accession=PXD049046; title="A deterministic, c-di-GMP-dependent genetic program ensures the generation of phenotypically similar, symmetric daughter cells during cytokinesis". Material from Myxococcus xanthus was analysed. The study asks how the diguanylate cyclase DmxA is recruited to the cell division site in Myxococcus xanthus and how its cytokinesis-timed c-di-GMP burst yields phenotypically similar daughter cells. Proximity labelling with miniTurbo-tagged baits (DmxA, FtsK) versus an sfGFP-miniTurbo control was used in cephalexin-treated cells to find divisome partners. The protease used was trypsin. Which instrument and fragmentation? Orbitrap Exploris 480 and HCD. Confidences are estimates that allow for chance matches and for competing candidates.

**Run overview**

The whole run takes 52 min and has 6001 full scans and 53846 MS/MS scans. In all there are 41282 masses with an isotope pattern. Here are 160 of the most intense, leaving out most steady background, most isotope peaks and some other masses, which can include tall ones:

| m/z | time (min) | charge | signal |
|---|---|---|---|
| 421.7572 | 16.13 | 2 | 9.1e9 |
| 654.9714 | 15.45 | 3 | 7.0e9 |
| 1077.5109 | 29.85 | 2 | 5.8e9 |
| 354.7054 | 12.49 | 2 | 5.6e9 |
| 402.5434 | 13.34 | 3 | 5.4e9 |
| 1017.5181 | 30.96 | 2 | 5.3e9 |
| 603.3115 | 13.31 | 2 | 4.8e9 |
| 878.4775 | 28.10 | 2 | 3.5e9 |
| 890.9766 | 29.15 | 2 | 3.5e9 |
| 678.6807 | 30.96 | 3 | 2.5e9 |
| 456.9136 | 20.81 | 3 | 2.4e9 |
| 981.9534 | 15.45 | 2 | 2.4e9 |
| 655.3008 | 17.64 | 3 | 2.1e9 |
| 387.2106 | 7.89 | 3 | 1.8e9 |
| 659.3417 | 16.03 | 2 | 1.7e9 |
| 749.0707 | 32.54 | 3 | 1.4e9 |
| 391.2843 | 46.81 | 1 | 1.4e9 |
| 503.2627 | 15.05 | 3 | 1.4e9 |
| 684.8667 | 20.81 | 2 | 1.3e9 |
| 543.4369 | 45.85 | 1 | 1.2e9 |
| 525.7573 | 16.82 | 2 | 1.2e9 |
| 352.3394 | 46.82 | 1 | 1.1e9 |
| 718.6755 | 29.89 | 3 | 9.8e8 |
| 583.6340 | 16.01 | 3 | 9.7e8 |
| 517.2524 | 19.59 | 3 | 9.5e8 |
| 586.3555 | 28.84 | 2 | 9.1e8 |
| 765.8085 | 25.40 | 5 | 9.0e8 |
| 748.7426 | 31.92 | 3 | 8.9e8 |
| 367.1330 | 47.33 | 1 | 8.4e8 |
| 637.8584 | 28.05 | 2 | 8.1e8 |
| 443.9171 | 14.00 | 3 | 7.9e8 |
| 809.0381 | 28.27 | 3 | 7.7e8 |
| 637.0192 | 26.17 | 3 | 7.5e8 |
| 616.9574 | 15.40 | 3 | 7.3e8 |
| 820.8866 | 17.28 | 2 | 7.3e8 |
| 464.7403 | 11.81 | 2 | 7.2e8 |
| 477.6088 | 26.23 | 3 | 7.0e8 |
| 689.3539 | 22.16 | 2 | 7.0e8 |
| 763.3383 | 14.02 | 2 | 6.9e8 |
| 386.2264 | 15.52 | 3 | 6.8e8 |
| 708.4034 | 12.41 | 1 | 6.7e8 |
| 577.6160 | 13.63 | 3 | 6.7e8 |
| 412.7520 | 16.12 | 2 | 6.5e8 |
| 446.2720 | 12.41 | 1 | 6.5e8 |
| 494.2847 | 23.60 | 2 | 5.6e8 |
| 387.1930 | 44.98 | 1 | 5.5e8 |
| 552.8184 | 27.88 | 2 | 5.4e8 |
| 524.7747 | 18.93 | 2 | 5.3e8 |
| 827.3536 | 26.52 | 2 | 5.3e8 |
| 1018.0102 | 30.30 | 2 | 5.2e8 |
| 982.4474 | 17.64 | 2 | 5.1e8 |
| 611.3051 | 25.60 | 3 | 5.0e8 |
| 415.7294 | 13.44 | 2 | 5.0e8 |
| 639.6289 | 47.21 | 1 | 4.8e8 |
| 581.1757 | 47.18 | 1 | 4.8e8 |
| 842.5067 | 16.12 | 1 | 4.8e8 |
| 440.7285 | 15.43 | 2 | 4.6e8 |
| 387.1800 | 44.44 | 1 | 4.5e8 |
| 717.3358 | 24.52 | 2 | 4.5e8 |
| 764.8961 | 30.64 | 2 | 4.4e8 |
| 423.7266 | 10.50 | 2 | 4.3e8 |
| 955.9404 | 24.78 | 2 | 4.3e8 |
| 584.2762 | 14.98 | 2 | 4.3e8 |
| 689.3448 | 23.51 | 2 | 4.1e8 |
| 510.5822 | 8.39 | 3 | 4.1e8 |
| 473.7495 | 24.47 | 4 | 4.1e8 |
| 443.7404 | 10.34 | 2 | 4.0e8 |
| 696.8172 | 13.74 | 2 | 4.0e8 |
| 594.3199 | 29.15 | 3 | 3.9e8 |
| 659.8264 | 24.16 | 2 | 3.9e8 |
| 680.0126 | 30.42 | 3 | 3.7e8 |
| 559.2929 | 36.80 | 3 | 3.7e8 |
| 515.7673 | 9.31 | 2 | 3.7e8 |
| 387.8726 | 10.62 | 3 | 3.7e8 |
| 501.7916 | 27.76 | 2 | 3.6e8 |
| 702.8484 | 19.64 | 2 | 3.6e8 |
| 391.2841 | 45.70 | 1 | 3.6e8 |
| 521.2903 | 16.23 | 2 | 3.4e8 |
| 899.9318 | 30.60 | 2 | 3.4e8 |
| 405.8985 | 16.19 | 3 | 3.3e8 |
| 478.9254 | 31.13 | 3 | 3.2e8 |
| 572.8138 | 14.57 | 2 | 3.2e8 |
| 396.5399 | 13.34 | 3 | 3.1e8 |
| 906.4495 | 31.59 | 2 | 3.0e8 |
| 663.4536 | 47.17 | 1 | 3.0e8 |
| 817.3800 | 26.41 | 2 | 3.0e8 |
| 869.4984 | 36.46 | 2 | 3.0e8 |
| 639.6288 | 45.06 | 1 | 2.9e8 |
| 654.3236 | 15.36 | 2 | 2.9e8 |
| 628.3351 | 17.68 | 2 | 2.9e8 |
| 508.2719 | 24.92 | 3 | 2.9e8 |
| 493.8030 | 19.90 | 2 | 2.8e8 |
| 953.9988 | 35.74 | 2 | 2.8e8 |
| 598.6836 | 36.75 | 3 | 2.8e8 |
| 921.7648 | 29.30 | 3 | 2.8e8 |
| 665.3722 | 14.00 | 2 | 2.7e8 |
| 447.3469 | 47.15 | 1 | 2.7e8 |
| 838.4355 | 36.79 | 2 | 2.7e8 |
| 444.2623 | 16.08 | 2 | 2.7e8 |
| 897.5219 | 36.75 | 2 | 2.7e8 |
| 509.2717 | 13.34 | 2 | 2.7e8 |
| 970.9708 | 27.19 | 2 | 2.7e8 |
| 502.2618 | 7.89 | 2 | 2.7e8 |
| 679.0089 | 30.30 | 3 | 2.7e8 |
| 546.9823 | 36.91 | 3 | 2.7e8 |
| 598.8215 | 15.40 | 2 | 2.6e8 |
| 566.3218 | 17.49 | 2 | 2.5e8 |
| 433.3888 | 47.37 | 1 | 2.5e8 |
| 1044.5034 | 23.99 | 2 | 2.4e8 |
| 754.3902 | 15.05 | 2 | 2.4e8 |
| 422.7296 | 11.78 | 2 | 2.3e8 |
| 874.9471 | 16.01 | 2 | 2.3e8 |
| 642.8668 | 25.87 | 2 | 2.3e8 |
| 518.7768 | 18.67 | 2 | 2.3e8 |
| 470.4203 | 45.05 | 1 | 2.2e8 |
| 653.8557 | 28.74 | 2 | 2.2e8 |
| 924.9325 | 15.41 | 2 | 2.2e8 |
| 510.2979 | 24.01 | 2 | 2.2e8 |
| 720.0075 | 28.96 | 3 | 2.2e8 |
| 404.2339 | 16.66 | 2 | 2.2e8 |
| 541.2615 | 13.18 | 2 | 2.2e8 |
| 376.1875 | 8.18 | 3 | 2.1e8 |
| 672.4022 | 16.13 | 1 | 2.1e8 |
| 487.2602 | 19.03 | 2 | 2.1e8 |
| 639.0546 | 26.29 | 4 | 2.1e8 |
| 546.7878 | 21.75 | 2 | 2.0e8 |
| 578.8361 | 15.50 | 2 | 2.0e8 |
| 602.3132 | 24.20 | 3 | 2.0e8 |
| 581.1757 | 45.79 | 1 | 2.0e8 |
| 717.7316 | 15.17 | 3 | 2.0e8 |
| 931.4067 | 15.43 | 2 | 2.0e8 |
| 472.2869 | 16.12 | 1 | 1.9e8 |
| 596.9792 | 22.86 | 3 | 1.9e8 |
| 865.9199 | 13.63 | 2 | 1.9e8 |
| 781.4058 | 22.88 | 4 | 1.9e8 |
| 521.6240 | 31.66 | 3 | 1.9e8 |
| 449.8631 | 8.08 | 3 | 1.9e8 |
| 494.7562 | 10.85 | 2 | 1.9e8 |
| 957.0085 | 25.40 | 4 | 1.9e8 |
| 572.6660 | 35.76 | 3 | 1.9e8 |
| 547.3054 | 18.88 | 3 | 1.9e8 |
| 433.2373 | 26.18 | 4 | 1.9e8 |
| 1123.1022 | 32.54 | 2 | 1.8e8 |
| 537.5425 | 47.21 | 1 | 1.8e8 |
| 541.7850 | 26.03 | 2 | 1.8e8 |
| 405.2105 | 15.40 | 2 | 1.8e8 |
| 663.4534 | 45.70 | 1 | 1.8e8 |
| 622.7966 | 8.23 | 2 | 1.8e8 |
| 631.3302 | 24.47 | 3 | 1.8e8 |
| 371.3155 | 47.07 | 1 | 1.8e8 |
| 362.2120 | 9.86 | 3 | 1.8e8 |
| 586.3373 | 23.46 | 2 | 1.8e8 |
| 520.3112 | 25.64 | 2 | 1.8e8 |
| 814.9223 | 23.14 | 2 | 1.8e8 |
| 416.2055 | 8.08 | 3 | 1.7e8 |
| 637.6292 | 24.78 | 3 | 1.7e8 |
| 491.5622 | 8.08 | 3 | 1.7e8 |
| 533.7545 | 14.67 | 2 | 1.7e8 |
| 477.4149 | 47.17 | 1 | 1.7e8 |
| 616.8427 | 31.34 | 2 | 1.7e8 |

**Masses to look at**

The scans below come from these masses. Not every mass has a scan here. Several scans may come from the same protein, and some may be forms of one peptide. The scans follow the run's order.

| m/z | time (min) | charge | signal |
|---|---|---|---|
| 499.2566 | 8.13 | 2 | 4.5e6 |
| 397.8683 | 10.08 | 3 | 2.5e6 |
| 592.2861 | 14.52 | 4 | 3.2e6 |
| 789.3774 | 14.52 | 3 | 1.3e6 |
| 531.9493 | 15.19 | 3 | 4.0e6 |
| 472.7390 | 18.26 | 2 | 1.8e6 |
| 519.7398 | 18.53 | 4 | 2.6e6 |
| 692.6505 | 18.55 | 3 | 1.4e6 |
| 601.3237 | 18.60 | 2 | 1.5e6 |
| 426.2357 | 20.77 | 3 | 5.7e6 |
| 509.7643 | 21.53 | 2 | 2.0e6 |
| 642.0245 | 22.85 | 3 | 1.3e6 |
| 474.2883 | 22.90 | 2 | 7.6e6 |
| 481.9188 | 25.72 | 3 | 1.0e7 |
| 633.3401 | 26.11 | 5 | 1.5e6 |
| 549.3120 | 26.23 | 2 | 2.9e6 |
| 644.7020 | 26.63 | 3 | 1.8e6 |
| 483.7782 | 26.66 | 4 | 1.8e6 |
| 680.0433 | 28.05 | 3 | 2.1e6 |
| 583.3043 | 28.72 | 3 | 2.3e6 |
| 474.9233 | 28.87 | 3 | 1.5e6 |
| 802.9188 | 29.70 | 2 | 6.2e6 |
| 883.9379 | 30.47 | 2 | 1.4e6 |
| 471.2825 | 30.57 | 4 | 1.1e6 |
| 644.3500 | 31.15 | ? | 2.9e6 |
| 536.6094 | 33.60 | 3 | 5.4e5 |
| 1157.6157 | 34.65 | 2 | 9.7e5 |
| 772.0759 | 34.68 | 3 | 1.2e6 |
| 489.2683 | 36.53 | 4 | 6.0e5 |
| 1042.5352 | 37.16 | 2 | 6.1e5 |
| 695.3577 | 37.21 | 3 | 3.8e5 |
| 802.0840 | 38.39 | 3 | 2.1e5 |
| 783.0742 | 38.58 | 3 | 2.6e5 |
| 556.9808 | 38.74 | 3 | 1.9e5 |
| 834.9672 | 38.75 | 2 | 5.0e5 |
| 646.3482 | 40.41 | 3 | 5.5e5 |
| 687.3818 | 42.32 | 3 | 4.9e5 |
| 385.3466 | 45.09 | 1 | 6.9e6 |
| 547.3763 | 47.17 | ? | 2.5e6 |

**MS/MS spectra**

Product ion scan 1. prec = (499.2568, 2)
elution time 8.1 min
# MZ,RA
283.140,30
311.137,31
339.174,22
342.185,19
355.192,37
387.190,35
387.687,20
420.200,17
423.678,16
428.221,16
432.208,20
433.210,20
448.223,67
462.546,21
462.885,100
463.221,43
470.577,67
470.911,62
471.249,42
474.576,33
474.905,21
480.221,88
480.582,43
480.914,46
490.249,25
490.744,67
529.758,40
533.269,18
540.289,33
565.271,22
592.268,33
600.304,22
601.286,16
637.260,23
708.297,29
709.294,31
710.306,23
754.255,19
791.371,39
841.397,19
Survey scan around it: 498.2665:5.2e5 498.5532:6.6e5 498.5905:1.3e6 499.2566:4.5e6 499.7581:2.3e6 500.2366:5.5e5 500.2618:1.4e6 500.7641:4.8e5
Labelled peaks: precursor-NH3 2+ at 490.744 | precursor-H2O 2+ at 490.249 | y7 at 841.397
Likeliest peptide: RYVSESTR
Reliability: 50%
Alternative assignments: none of these 50%

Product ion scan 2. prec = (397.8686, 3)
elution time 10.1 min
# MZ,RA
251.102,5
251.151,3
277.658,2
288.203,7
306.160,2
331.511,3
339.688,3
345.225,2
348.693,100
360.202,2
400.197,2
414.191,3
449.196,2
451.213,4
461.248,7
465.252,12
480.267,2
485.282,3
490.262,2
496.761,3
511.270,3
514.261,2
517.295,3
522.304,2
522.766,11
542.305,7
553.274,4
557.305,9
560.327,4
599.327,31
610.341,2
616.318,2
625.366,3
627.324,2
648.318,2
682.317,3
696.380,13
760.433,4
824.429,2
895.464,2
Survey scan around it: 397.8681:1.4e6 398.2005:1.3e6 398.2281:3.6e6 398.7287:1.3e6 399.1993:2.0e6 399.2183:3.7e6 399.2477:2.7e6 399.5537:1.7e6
Labelled peaks: y8 2+ at 465.252 | y9 2+ at 522.766 | y9-NH3 2+ at 514.261
Likeliest peptide: FDTRPGYHAK
Reliability: 60%
Alternative assignments: none of these 40%
Probably mixed in: VPGGPNVR (2+, m/z 398.23): y4 at 485.282 | y5 at 542.305 | y6 at 599.327 | y7 at 696.380

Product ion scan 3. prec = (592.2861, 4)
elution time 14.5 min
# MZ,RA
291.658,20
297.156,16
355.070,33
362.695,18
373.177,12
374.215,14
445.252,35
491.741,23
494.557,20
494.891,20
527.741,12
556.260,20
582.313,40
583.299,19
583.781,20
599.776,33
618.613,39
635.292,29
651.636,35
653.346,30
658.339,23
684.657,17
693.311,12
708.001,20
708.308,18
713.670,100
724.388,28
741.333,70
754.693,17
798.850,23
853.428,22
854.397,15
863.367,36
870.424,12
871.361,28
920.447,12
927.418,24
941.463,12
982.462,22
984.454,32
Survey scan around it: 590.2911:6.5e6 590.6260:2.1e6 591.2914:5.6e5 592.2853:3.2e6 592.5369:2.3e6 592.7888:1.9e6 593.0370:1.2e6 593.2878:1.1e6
Labelled peaks: y20 3+ at 713.670 | y14 2+ at 741.333 | y5 at 582.313 | y17 3+ at 618.613 | y16 2+ at 863.367 | y4 at 445.252 | y18 3+ at 651.636 | y11 2+ at 599.776 | y6 at 653.346 | y12 2+ at 635.292 | y7 at 724.388 | y17 2+ at 927.418 | y9 2+ at 491.741 | y15 2+ at 798.850 | y9 at 982.462 | y8 at 853.428 | y5 2+ at 291.658 | y10 2+ at 556.260 | y14 3+ isotope at 494.891 | y14 3+ at 494.557 | y7 2+ at 362.695 | y19 3+ at 684.657 | b3-H2O at 297.156 | y3 at 374.215
Likeliest peptide: NLSVVKEDPDASEEEAAHAQAR
Reliability: 99%

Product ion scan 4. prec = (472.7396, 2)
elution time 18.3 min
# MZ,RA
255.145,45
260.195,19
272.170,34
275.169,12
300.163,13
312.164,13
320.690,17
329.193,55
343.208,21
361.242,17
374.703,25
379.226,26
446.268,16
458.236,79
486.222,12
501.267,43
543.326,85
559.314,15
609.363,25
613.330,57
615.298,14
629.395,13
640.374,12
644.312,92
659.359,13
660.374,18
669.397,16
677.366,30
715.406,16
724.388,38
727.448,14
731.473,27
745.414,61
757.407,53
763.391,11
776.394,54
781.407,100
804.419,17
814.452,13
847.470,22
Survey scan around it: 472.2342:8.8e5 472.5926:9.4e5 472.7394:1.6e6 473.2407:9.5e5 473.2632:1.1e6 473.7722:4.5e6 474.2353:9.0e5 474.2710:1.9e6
Labelled peaks: y7 at 781.407 | y6 at 724.388 | y5 at 609.363 | y2 at 260.195 | y3 at 361.242 | y7-H2O at 763.391
Likeliest peptide: YGDTFTLK
Reliability: 99%

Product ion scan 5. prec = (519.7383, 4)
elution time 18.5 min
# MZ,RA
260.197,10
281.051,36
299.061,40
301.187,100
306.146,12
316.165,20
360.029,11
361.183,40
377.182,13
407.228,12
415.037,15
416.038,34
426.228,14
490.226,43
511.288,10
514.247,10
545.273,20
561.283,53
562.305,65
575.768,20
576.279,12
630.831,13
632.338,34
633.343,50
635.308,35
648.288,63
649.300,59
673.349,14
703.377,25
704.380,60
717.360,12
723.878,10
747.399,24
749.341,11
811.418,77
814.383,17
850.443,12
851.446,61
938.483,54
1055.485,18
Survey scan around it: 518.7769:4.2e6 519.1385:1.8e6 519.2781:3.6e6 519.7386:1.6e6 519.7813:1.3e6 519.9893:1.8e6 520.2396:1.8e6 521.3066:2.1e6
Labelled peaks: y6 at 648.288 | b10 2+ at 649.300 | y4 at 490.226 | y3 at 361.183 | b9 2+ at 575.768 | b12-H2O 2+ at 749.341
Likeliest peptide: IEKDTERDYFMSAEDAR
Reliability: 90%

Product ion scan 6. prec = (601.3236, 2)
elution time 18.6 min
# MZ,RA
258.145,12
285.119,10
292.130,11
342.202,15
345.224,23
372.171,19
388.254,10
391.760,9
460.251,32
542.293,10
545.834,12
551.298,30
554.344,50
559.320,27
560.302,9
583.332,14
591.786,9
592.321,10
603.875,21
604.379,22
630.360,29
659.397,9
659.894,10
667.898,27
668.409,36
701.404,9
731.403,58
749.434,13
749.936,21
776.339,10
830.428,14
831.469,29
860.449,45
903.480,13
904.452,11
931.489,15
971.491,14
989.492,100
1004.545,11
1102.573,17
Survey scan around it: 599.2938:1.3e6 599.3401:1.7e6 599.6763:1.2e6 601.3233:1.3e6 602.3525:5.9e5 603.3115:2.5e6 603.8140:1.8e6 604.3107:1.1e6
Labelled peaks: y9 at 989.492 | y7 at 731.403 | y8 at 860.449 | y4 at 460.251 | y6 at 630.360 | y5 at 559.320 | y3 at 345.224 | y10 at 1102.573 | b3 at 342.202 | precursor-H2O 2+ at 592.321 | y5-NH3 at 542.293
Likeliest peptide: VLEETAVDLGR
Reliability: 99%

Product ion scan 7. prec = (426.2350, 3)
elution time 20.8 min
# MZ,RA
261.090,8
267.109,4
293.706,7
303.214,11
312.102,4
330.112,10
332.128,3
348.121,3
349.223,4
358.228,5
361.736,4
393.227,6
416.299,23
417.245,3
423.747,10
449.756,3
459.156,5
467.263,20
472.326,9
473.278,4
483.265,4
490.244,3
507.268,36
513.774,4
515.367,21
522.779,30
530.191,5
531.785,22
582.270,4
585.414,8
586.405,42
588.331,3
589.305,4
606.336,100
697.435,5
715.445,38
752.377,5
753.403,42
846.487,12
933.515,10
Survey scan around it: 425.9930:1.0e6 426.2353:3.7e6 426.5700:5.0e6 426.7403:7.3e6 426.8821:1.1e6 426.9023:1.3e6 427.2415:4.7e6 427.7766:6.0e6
Labelled peaks: y5 at 586.405 | y6 at 715.445 | y9-H2O 2+ at 522.779 | y3 at 416.299 | y9 2+ at 531.785 | y4 at 515.367 | y8 2+ at 467.263 | y7 at 846.487 | y2 at 303.214 | y7 2+ at 423.747 | y8 at 933.515 | int(ESM-H2O) at 330.112 | int(ME) at 261.090 | y5 2+ at 293.706 | y6 2+ at 358.228 | y6-H2O at 697.435 | y6-H2O 2+ at 349.223 | int(ESM) at 348.121 | int(MEA) at 332.128 | y10 2+ at 588.331
Likeliest peptide: TLESMEAVIKR
Reliability: 99%

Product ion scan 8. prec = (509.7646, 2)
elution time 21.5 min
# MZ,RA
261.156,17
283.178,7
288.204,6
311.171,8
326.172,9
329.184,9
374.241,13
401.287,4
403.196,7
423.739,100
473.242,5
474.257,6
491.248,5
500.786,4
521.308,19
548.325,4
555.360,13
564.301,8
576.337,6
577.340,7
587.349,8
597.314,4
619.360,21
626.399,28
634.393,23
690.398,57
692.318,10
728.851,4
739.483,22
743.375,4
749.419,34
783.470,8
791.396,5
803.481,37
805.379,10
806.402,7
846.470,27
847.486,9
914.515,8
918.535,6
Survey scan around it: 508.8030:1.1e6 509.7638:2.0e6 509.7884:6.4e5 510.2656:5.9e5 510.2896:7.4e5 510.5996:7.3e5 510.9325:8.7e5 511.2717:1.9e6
Labelled peaks: y8 2+ at 423.739 | y7 at 749.419 | y8 at 846.470 | y6 at 634.393 | y5 at 521.308 | y3 at 261.156 | y4 at 374.241 | int(PDL) at 326.172 | int(PDLF) at 473.242
Likeliest peptide: GDPDLFLGGK
Reliability: 99%
Probably mixed in: NTLAAM(ox)LIR (2+, m/z 509.79): y2 at 288.204 | b3 at 329.184 | y3 at 401.287 | y4 at 548.325 | y5 at 619.360 | y6 at 690.398 | y7 at 803.481

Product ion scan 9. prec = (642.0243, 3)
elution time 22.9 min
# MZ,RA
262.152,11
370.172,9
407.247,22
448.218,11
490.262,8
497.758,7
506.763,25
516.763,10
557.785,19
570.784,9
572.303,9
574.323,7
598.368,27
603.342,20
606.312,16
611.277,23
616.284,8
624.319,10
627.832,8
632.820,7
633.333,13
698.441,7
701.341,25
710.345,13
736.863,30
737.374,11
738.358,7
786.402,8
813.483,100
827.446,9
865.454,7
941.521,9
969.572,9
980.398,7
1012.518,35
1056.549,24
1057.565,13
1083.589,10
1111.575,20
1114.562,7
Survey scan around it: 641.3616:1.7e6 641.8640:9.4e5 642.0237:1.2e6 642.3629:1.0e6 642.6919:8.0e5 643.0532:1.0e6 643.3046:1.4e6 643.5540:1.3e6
Labelled peaks: y7 at 813.483 | b10 at 1012.518 | b10 2+ at 506.763 | y7 2+ at 407.247 | b11 at 1111.575 | y5 at 603.342 | y2 at 262.152 | a11 at 1083.589 | y9 at 969.572 | int(PSQG) at 370.172 | b8 at 827.446 | y4 at 490.262 | b10-H2O 2+ at 497.758
Likeliest peptide: RSNTLAPSQGVPIIVESR
Reliability: 90%

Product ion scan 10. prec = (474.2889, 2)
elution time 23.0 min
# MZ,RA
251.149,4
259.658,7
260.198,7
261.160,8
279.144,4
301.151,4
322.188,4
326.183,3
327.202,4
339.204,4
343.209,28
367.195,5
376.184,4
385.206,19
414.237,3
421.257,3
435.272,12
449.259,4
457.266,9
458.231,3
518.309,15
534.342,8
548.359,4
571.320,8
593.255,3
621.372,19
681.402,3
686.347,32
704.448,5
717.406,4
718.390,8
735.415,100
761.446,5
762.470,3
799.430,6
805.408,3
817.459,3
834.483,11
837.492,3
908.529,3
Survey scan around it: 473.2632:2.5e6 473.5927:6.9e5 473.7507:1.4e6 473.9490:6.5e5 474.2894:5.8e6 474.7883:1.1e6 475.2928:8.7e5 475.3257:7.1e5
Labelled peaks: y6 at 735.415 | y5 at 621.372 | y3 at 435.272 | y7 at 834.483 | y6-NH3 at 718.390 | y4 at 534.342 | b3 at 327.202 | y2 at 322.188 | y6-H2O at 717.406 | int(VNS) at 301.151 | y7-NH3 at 817.459 | b4 at 414.237
Likeliest peptide: LVNSVLFR
Reliability: 99%
Probably mixed in: FLDLDPAR (2+, m/z 473.75): b2 at 261.160 | y3 at 343.209 | b3 at 376.184 | y5 at 571.320 | y6 at 686.347 | y7 at 799.430

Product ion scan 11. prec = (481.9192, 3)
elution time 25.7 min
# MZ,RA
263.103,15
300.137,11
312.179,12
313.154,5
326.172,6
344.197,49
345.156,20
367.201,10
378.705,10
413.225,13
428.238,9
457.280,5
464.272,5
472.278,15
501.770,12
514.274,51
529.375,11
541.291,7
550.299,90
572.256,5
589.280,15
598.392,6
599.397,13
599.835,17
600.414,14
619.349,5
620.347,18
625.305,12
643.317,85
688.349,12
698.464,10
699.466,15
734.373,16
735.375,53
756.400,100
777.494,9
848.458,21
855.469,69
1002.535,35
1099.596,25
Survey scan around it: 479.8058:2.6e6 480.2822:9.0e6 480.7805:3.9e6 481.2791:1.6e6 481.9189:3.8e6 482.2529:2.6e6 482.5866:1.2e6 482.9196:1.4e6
Labelled peaks: y6 at 756.400 | y9 2+ at 550.299 | y5 at 643.317 | y7 at 855.469 | y4 at 514.274 | int(VPF) at 344.197 | y8 at 1002.535 | y9 at 1099.596 | b3 at 345.156 | y10 2+ at 599.835 | b5 at 589.280 | y3 at 413.225 | y8 2+ at 501.770 | b6 at 688.349 | y5-H2O at 625.305 | y2 at 312.179 | y6 2+ at 378.705 | y9 3+ at 367.201 | y7 2+ at 428.238 | y9-H2O 2+ at 541.291 | b5-NH3 at 572.256 | int(PFVI) at 457.280 | y5-H2O 2+ at 313.154
Likeliest peptide: MNVPFVIETTHR
Reliability: 99%

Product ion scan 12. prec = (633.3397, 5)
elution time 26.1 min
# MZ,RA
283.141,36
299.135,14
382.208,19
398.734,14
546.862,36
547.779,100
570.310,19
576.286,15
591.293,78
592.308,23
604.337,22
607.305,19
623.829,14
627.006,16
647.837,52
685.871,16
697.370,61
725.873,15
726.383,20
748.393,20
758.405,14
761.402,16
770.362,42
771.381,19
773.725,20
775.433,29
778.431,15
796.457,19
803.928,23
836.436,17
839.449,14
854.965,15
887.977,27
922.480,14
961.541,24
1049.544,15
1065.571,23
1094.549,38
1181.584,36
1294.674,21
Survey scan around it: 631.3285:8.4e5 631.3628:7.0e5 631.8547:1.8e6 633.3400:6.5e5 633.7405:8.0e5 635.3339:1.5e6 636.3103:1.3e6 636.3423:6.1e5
Labelled peaks: y9 2+ at 547.779 | y10 2+ at 591.293 | y12 2+ at 697.370 | y11 2+ at 647.837 | y6 at 770.362 | y9 at 1094.549 | int(PAN) at 283.141 | y10 at 1181.584 | y16 2+ at 887.977 | y14 2+ at 803.928 | y16 3+ at 592.308 | b12-H2O 2+ at 604.337 | y11 at 1294.674 | y5 at 607.305 | b7 at 796.457 | int(PANV) at 382.208 | b13-H2O 2+ at 685.871 | b7-H2O at 778.431 | int(SPN) at 299.135 | y15 2+ at 839.449 | b7 2+ at 398.734
Likeliest peptide: VLKEPQTIGGTTYPANVVLSPNIYGTHHR
Reliability: 90%

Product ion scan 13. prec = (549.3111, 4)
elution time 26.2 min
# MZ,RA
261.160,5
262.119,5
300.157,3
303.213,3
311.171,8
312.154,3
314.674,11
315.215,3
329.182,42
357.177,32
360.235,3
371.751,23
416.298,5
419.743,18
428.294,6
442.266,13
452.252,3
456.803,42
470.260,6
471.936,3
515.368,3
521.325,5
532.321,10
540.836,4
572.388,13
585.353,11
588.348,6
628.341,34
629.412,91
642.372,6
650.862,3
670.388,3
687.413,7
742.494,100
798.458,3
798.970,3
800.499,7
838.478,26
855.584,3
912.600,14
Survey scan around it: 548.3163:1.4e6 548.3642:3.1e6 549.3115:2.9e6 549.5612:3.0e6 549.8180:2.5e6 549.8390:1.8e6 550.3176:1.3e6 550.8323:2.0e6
Labelled peaks: y6 at 687.413 | y7 at 800.499 | y5 at 588.348 | y3 at 360.235 | y12 2+ at 650.862 | y2 at 303.213 | y15 2+ at 798.458 | b6 2+ at 300.157 | y19 3+ at 670.388
Likeliest peptide: ANN(deam)GLKPVVGENSLLVLDGKR
Reliability: 65%
Alternative assignments: AN(deam)NGLKPVVGENSLLVLDGKR 20%; none of these 15%
Positional isomers that this scan does not fully resolve.

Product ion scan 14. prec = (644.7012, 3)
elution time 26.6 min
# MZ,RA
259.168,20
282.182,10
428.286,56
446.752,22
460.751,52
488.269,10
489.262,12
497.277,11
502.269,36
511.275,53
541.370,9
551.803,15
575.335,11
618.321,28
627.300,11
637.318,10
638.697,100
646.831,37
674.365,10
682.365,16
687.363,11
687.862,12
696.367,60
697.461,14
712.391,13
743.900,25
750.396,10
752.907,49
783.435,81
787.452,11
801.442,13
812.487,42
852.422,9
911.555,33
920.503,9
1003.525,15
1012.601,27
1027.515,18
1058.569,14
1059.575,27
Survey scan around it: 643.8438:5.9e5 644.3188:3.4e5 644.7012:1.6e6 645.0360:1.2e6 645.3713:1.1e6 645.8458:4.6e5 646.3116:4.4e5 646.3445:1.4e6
Labelled peaks: precursor-H2O 3+ at 638.697 | b7 at 783.435 | b13 2+ at 696.367 | y4 at 428.286 | b9 2+ at 511.275 | b8 2+ at 460.751 | b14 2+ at 752.907 | y8 at 812.487 | b12 2+ at 646.831 | b9-H2O 2+ at 502.269 | y9 at 911.555 | b11 2+ at 618.321 | y10 at 1012.601 | b14-H2O 2+ at 743.900 | b9-H2O at 1003.525 | b10-H2O 2+ at 551.803 | y7 at 697.461 | b6 at 712.391 | b15 2+ at 801.442 | b13-H2O 2+ isotope at 687.862 | y11 2+ at 575.335 | b13-H2O 2+ at 687.363 | int(PLA) at 282.182 | b8 at 920.503 | y5 at 541.370
Likeliest peptide: LREEIAAHTVDGVLPLAK
Reliability: 99%

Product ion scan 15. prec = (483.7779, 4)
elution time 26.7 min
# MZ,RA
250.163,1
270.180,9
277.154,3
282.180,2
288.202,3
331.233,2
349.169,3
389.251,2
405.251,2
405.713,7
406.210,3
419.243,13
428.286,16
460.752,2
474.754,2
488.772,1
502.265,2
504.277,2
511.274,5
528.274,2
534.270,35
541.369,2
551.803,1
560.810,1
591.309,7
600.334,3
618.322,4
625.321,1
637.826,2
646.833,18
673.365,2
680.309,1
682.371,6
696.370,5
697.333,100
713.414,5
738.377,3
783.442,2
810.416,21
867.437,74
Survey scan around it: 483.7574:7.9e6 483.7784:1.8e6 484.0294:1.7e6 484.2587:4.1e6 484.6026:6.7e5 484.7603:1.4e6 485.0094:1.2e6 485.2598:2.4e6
Same neutral mass as scan 14, in a different charge state and at about the same time. Recurring here: that scan's b7, b8 2+, b9 2+, b11 2+, b12 2+, b13 2+, y4 and y5.
Labelled peaks: b12 2+ at 646.833 | y4 at 428.286 | b13 2+ at 696.370 | b9 2+ at 511.274 | b11 2+ at 618.322 | b8 2+ at 460.752 | b14 3+ at 502.265 | b12-H2O 2+ at 637.826 | y5 at 541.369 | b7 at 783.442 | y3 at 331.233 | b4 at 528.274 | b10-H2O 2+ at 551.803 | b10 2+ at 560.810
Likeliest peptide: LREEIAAHTVDGVLPLAK
Reliability: 99%
Probably mixed in: VGIYDMLR (2+, m/z 483.76): b3 at 270.180 | y2 at 288.202 | y3 at 419.243 | y4 at 534.270 | y5 at 697.333 | y6 at 810.416 | y7 at 867.437

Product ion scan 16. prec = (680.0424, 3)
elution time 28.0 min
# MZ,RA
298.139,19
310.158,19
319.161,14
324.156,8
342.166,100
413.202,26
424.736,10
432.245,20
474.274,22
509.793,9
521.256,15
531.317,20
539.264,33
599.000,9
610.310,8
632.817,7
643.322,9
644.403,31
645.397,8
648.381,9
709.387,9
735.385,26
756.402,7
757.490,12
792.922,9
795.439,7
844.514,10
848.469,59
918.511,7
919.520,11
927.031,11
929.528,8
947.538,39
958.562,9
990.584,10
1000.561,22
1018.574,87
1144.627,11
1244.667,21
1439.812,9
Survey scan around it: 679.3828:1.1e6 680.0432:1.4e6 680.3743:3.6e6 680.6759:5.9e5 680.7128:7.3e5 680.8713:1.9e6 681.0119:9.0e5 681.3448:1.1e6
Labelled peaks: y6 at 644.403 | y5 at 531.317 | y4 at 432.245 | y3 at 319.161 | y7 at 757.490 | y18 2+ at 927.031 | y11 at 1144.627 | y8 at 844.514 | y9 at 958.562 | y14 at 1439.812 | b13-NH3 2+ at 632.817 | y18-NH3 2+ at 918.511 | b8 at 795.439
Likeliest peptide: ANN(deam)GLKPVVGENSLLVLDGK
Reliability: 90%

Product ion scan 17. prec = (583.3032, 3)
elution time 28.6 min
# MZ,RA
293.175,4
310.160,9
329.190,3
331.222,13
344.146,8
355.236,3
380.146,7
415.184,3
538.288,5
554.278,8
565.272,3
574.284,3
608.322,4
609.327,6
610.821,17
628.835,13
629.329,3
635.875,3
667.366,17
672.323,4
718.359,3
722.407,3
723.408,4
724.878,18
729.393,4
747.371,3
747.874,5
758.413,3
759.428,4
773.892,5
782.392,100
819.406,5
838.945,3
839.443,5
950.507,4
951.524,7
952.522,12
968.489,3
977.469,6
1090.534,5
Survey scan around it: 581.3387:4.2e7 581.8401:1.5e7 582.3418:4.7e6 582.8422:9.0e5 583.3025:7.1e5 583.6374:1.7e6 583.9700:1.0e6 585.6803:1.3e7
Labelled peaks: y12 2+ at 782.392 | y11 2+ at 724.878 | y10 2+ at 667.366 | y9 2+ at 610.821 | y2 at 331.222 | y8 2+ at 554.278 | int(IDD) at 344.146 | y13 2+ isotope at 839.443 | y12-NH3 2+ at 773.892 | y8-NH3 at 1090.534 | b4 at 415.184 | y13 2+ at 838.945
Likeliest peptide: AIDDIIYQEIQDRR
Reliability: 99%

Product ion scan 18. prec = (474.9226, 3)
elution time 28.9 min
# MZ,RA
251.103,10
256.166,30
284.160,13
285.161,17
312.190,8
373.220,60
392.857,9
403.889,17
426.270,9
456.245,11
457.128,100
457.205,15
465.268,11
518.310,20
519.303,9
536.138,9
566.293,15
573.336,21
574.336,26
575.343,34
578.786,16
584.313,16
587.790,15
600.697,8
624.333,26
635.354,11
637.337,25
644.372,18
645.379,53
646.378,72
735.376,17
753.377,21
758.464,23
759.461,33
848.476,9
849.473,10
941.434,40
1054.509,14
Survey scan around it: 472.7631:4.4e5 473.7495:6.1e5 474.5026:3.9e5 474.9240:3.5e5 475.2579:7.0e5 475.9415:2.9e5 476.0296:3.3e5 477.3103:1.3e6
Labelled peaks: y8 at 941.434 | b3 at 256.166 | y5 at 624.333 | y6 at 753.377 | y6-H2O at 735.376 | y10 2+ at 584.313 | y9 at 1054.509 | y4 2+ at 284.160
Likeliest peptide: LAALLGMEGWHPK
Reliability: 99%

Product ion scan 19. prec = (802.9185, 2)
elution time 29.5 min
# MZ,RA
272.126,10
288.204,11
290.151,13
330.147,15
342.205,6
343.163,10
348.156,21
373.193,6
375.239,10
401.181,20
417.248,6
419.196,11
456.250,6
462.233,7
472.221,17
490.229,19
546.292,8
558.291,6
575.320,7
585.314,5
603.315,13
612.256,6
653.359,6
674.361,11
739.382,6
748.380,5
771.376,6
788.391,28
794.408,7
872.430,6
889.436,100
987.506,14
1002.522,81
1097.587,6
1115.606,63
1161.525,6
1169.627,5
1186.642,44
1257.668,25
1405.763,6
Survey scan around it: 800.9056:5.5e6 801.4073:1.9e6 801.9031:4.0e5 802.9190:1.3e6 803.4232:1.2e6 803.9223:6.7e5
Labelled peaks: y7 at 889.436 | y8 at 1002.522 | y9 at 1115.606 | y10 at 1186.642 | y6 at 788.391 | y11 at 1257.668 | b3 at 348.156 | b4-H2O at 401.181 | b5 at 490.229 | b5-H2O at 472.221 | b3-H2O at 330.147 | b6 at 603.315 | int(AFA) at 290.151 | b4 at 419.196 | y2 at 288.204 | y4 at 546.292 | precursor-NH3 2+ at 794.408 | a6 at 575.320 | a5 at 462.233 | y6-NH3 at 771.376 | y9-H2O at 1097.587 | y3 at 417.248 | y10-NH3 at 1169.627
Likeliest peptide: EAFAALLTNQEELR
Reliability: 99%

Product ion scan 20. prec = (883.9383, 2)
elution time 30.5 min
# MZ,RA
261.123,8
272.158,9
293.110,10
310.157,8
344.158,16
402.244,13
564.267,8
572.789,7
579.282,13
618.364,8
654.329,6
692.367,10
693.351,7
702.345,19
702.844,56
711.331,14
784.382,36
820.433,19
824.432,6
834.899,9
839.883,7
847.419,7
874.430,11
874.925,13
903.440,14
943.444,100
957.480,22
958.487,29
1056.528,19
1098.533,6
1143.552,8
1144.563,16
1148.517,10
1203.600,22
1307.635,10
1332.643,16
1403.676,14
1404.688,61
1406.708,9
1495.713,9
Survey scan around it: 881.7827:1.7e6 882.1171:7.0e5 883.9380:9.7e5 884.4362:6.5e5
Labelled peaks: y8 at 943.444 | y10 at 1203.600 | y9 at 1056.528 | y11 at 1332.643 | b6 at 711.331 | y3 at 402.244 | precursor-H2O 2+ at 874.925 | y12 at 1495.713 | b3 at 272.158 | b5 at 564.267
Likeliest peptide: TGIYEFLPVDDDVRQ
Reliability: 90%

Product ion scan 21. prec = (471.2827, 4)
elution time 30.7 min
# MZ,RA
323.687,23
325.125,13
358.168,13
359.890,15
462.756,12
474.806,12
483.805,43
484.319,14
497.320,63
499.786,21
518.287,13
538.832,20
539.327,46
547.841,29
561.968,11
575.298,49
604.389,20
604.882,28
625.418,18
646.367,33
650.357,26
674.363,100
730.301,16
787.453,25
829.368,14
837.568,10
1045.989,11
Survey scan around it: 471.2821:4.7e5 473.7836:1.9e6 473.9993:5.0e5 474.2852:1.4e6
Labelled peaks: b6 at 674.363 | y4 at 497.320 | b5 at 575.298 | y9-NH3 2+ at 539.327 | y8 2+ at 483.805 | a6 at 646.367 | y9 2+ at 547.841 | b7 at 787.453 | y9-H2O 2+ at 538.832 | y10 2+ at 604.389 | y5 at 625.418 | y8-H2O 2+ at 474.806 | y7 at 837.568
Likeliest peptide: FRVDGVLQEVIKPPKR picked at isotope +1
Reliability: 90%

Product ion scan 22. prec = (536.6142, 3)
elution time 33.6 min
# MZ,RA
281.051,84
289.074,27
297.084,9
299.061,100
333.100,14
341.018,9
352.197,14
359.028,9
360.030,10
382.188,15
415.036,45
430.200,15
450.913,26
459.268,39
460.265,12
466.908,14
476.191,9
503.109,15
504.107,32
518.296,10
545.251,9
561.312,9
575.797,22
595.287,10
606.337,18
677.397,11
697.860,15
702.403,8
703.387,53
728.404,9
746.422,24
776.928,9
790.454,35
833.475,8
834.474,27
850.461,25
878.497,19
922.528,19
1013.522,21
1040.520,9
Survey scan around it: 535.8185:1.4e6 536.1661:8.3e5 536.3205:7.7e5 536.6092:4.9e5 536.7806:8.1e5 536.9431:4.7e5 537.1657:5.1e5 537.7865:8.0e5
Labelled peaks: y7 at 703.387 | y5 at 459.268 | y8 at 850.461 | y10 2+ at 575.797 | y9 at 1013.522 | y6 at 606.337 | int(PFH) at 382.188 | y12 2+ at 697.860 | y7 2+ at 352.197 | b10-NH3 2+ at 595.287 | int(PFHY) at 545.251
Likeliest peptide: VNPFHYFPFGGGIR
Reliability: 90%

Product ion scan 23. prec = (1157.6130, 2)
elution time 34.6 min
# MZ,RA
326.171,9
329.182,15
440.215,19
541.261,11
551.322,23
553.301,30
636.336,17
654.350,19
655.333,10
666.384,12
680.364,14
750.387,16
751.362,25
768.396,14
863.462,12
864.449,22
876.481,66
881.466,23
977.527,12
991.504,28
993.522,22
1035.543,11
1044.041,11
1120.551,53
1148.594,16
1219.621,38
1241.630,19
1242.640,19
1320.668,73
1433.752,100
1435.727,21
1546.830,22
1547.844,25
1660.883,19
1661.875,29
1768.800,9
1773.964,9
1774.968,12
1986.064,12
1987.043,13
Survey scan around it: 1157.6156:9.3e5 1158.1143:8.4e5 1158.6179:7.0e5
Labelled peaks: y12 at 1433.752 | y11 at 1320.668 | y7 at 876.481 | y9 at 1120.551 | y10 at 1219.621 | int(PDLNI) at 553.301 | y14 isotope at 1661.875 | y8 at 991.504 | b7-NH3 at 751.362 | y13 isotope at 1547.844 | y4 at 551.322 | b8 at 881.466 | y13 at 1546.830 | b8-NH3 at 864.449 | y17 2+ at 993.522 | y14 at 1660.883 | int(PDLN) at 440.215 | b6 at 654.350 | b6-H2O at 636.336 | precursor-H2O 2+ at 1148.594 | b7-H2O at 750.387 | b3 at 329.182 | b7 at 768.396 | y5 at 680.364 | b8-H2O at 863.462 | int(PDLNIL) at 666.384 | y17 at 1986.064 | b9-NH3 at 977.527 | y15 isotope at 1774.968 | b5 at 541.261 | y18 2+ at 1044.041 | y18-NH3 2+ at 1035.543 | int(PDL) at 326.171 | y15 at 1773.964
Likeliest peptide: INTPDLNILTVEDPVEYQLK
Reliability: 99%

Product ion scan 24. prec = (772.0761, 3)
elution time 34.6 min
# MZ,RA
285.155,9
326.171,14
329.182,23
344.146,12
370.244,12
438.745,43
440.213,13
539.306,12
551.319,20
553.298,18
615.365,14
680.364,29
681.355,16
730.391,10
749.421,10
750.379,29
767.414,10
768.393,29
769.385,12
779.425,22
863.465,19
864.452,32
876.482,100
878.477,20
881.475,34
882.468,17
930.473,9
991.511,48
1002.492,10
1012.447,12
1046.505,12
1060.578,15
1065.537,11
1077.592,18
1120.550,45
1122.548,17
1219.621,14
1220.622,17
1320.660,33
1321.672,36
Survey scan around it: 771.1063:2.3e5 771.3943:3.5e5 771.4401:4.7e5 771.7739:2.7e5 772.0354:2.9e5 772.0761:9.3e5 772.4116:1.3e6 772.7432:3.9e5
Same neutral mass as scan 23, in a different charge state and at about the same time. Recurring here: that scan's b8, y4, y5, y7, y8, y9, y10 and y11.
Labelled peaks: y7 at 876.482 | y8 at 991.511 | y9 at 1120.550 | y7 2+ at 438.745 | y11 isotope at 1321.672 | b8 at 881.475 | y11 at 1320.660 | b8-NH3 at 864.452 | b7 at 768.393 | b7-H2O at 750.379 | y5 at 680.364 | b3 at 329.182 | y6 at 779.425 | y15-H2O 2+ at 878.477 | y4 at 551.319 | b8-H2O at 863.465 | int(PDLNI) at 553.298 | b10-H2O at 1077.592 | y10 isotope at 1220.622 | y10 at 1219.621 | int(PDL) at 326.171 | int(PDLN) at 440.213 | y3-H2O at 370.244 | int(VED) at 344.146
Likeliest peptide: INTPDLNILTVEDPVEYQLK
Reliability: 99%

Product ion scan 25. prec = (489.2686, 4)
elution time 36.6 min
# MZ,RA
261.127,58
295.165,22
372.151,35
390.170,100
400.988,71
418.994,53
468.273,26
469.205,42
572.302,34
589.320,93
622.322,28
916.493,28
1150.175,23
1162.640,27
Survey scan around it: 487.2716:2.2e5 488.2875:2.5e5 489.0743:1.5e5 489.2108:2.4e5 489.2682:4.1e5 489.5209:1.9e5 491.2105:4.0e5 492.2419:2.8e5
Labelled peaks: y5 at 589.320 | b5 at 469.205 | b4 at 372.151 | y5-NH3 at 572.302 | y8 at 916.493 | y10 at 1162.640 | y5 2+ at 295.165
Likeliest peptide: QGADPLPLFVDLVPHAHK
Reliability: 90%

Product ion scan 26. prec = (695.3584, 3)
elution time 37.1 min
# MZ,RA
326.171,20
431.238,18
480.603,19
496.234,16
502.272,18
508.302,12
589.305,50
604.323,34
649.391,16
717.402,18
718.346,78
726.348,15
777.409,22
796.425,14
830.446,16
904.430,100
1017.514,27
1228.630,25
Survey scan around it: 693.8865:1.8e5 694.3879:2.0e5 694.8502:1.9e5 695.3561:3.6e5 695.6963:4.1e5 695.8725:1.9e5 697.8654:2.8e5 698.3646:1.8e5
Labelled peaks: y7 at 904.430 | y6 at 718.346 | y5 at 589.305 | y8 at 1017.514 | int(LPD) at 326.171 | y4 at 502.272 | y3 at 431.238 | int(PDLPLL) at 649.391
Likeliest peptide: TTESLPDLPLLWESAQQR
Reliability: 90%

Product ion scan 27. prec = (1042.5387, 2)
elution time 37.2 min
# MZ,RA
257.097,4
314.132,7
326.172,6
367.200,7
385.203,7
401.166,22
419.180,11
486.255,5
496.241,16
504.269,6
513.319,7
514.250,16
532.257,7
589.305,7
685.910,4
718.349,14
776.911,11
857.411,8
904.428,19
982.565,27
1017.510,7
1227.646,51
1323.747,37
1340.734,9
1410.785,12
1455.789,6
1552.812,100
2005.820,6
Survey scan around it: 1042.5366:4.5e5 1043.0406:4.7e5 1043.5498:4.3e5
The same neutral mass as scan 26, at another charge and at about the same time. The peaks in common include scan 26's y5, y6, y7 and y8.
Labelled peaks: y13 at 1552.812 | y10 at 1227.646 | b4-H2O at 401.166 | y7 at 904.428 | b5-H2O at 514.250 | y6 at 718.349 | y13 2+ at 776.911 | b4 at 419.180 | y11 at 1340.734 | y8 at 1017.510 | b5 at 532.257 | y5 at 589.305 | b3-H2O at 314.132 | int(LPD) at 326.172 | a5 at 504.269
Likeliest peptide: TTESLPDLPLLWESAQQR
Reliability: 90%

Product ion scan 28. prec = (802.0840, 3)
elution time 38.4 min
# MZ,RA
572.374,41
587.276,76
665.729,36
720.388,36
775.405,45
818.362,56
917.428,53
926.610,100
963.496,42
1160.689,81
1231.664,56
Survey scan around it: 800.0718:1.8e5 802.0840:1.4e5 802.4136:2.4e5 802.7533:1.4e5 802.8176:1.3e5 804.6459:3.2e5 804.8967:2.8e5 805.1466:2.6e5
Labelled peaks: y10 at 926.610 | y12 at 1160.689 | b7 at 818.362 | b8 at 917.428 | y6 at 572.374
Likeliest peptide: C(cam)PVSTIC(cam)VGQAASM(ox)GALLLLAGAK
Reliability: 60%
Alternative assignments: none of these 40%

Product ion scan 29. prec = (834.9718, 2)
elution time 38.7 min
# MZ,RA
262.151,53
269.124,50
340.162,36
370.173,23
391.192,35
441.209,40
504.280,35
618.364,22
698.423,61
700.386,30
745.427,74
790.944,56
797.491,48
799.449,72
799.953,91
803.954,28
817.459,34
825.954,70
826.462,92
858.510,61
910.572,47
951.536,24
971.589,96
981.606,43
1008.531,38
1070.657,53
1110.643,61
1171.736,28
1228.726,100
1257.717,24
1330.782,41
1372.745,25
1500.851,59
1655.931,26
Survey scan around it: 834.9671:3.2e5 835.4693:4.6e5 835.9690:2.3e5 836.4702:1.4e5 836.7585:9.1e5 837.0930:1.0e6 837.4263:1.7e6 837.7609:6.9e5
Labelled peaks: y11 at 1228.726 | y8 at 971.589 | precursor-NH3 2+ at 826.462 | y15 2+ isotope at 799.953 | y6 at 745.427 | y15 2+ at 799.449 | y7 at 858.510 | y14 at 1500.851 | y15-NH3 2+ at 790.944 | y9 at 1070.657 | y2 at 262.151 | int(PGN) at 269.124 | b5 at 441.209 | b4 at 340.162 | y3 at 391.192 | y4 at 504.280 | int(PGNT) at 370.173
Likeliest peptide: APGNTGTVLLQLLESR
Reliability: 90%

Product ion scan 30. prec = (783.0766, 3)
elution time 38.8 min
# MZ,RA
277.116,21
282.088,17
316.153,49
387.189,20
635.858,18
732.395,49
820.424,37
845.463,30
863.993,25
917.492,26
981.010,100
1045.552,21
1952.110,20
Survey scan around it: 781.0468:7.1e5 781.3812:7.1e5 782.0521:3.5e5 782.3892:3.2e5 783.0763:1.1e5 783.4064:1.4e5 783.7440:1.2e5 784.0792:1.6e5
Labelled peaks: y17 2+ at 981.010 | b3 at 316.153 | y6 at 732.395 | y7 at 845.463 | b4 at 387.189
Likeliest peptide: SEVAPPEHITLEQALSLLDER
Reliability: 60%
Alternative assignments: none of these 40%

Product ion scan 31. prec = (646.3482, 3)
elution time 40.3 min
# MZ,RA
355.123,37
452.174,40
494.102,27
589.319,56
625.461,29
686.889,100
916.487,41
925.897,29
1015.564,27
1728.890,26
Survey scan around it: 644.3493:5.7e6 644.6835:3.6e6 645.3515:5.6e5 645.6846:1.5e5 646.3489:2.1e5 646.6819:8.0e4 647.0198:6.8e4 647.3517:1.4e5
Relative to scan 25, the neutral mass is about 17.02 Da lighter. Shared peaks include that scan's y5 and y8. Moved by the same mass: that scan's b4 to 355.123, b5 to 452.174.
Labelled peaks: y12 2+ at 686.889 | y5 at 589.319 | y8 at 916.487 | b5 at 452.174 | b4 at 355.123 | y9 at 1015.564
Likeliest peptide: (pyro)-QGADPLPLFVDLVPHAHK
Reliability: 90%

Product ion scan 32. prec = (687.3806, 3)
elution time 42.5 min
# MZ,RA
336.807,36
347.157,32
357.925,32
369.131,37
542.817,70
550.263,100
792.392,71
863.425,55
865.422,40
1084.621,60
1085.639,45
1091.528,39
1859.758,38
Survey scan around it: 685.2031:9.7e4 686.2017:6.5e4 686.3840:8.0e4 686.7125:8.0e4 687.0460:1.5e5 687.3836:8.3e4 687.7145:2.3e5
Labelled peaks: y5 at 550.263 | y7 at 792.392 | b10 2+ at 542.817 | b10 at 1084.621 | y8 at 863.425 | y10 at 1091.528
Likeliest peptide: LLDKTATLLDLAEIGMSQK
Reliability: 90%

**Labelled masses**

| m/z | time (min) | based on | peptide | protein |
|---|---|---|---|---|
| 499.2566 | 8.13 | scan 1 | RYVSESTR (only a guess) | Aromatic amino acid hydroxylase, biopterin-dependent (Q1D242), if the peptide is right |
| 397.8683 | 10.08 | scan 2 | FDTRPGYHAK (uncertain) | taH, if the peptide is right |
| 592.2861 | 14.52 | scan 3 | NLSVVKEDPDASEEEAAHAQAR | Aromatic amino acid hydroxylase, biopterin-dependent (Q1D242) |
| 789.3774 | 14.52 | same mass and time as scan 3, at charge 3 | NLSVVKEDPDASEEEAAHAQAR | Aromatic amino acid hydroxylase, biopterin-dependent (Q1D242) |
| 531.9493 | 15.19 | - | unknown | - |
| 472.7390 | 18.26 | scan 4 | YGDTFTLK | taH |
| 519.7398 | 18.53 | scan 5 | IEKDTERDYFMSAEDAR | clpP2 |
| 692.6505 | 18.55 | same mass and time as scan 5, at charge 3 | IEKDTERDYFMSAEDAR | clpP2 |
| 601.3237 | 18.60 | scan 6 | VLEETAVDLGR | Outer membrane efflux protein (Q1CVN2) |
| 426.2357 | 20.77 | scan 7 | TLESMEAVIKR | protein-secreting ATPase (A0AAE6FYR2) |
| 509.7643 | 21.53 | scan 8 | GDPDLFLGGK | taH |
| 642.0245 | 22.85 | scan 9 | RSNTLAPSQGVPIIVESR | taH |
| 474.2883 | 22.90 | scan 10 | LVNSVLFR | protein-secreting ATPase (A0AAE6FYR2) |
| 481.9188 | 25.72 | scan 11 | MNVPFVIETTHR | clpP2 |
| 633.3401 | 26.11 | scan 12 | VLKEPQTIGGTTYPANVVLSPNIYGTHHR | taH |
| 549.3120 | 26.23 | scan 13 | ANN(deam)GLKPVVGENSLLVLDGKR (site uncertain) | taH |
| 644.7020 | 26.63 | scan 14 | LREEIAAHTVDGVLPLAK | taH |
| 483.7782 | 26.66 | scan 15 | LREEIAAHTVDGVLPLAK | taH |
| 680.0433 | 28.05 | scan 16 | ANN(deam)GLKPVVGENSLLVLDGK | taH |
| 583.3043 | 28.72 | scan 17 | AIDDIIYQEIQDRR | taH |
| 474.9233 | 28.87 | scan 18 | LAALLGMEGWHPK | Outer membrane efflux protein (Q1CVN2) |
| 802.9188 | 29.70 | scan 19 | EAFAALLTNQEELR | Outer membrane efflux protein (Q1CVN2) |
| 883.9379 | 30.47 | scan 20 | TGIYEFLPVDDDVRQ | protein-secreting ATPase (A0AAE6FYR2) |
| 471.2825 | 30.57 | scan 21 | FRVDGVLQEVIKPPKR picked at isotope +1 | protein-secreting ATPase (A0AAE6FYR2) |
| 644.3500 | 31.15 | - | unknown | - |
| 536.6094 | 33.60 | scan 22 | VNPFHYFPFGGGIR | taH |
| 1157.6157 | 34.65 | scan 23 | INTPDLNILTVEDPVEYQLK | protein-secreting ATPase (A0AAE6FYR2) |
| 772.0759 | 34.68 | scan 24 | INTPDLNILTVEDPVEYQLK | protein-secreting ATPase (A0AAE6FYR2) |
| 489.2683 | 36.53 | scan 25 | QGADPLPLFVDLVPHAHK | Uncharacterized protein (A0AAE6KTA7) |
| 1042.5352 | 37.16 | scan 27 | TTESLPDLPLLWESAQQR | Outer membrane efflux protein (Q1CVN2) |
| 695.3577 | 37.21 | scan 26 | TTESLPDLPLLWESAQQR | Outer membrane efflux protein (Q1CVN2) |
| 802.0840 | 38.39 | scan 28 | C(cam)PVSTIC(cam)VGQAASM(ox)GALLLLAGAK (uncertain) | clpP2, if the peptide is right |
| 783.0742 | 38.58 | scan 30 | SEVAPPEHITLEQALSLLDER (uncertain) | Outer membrane efflux protein (Q1CVN2), if the peptide is right |
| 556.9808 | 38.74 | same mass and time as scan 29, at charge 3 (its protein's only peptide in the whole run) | APGNTGTVLLQLLESR | rpsD2 (rests on one peptide) |
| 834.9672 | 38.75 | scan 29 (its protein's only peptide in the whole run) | APGNTGTVLLQLLESR | rpsD2 (rests on one peptide) |
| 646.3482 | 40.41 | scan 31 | (pyro)-QGADPLPLFVDLVPHAHK | Uncharacterized protein (A0AAE6KTA7) |
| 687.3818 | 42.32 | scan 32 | LLDKTATLLDLAEIGMSQK | protein-secreting ATPase (A0AAE6FYR2) |
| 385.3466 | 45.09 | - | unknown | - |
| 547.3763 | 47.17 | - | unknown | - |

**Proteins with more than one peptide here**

- Scans 4, 8, 9, 12, 13, 14, 15, 16, 17 and 22: 9 peptides of Cytochrome P450 hydroxylase (taH, Q9X7G9). These scans cover residues 57-64, 86-116, 233-246, 312-329, 356-384, 404-417 and 455-472 of its 475 residues. Scan 2 may belong here too.
- Scans 5 and 11: 2 peptides of ATP-dependent Clp protease proteolytic subunit 2 (clpP2, O30612). These scans cover residues 1-12 and 164-180 of its 203 residues. Scan 28 may belong here too.
- Scans 6, 18, 19, 26 and 27: 4 peptides of Outer membrane efflux protein (MXAN_7436, Q1CVN2). These scans cover residues 166-190, 237-249 and 256-273 of its 446 residues. Scan 30 may belong here too.
- Scans 7, 10, 20, 21, 23, 24 and 32: 6 peptides of protein-secreting ATPase (BHS09_12040, A0AAE6FYR2). These scans cover residues 220-227, 249-264, 320-349, 375-394 and 542-556 of its 605 residues.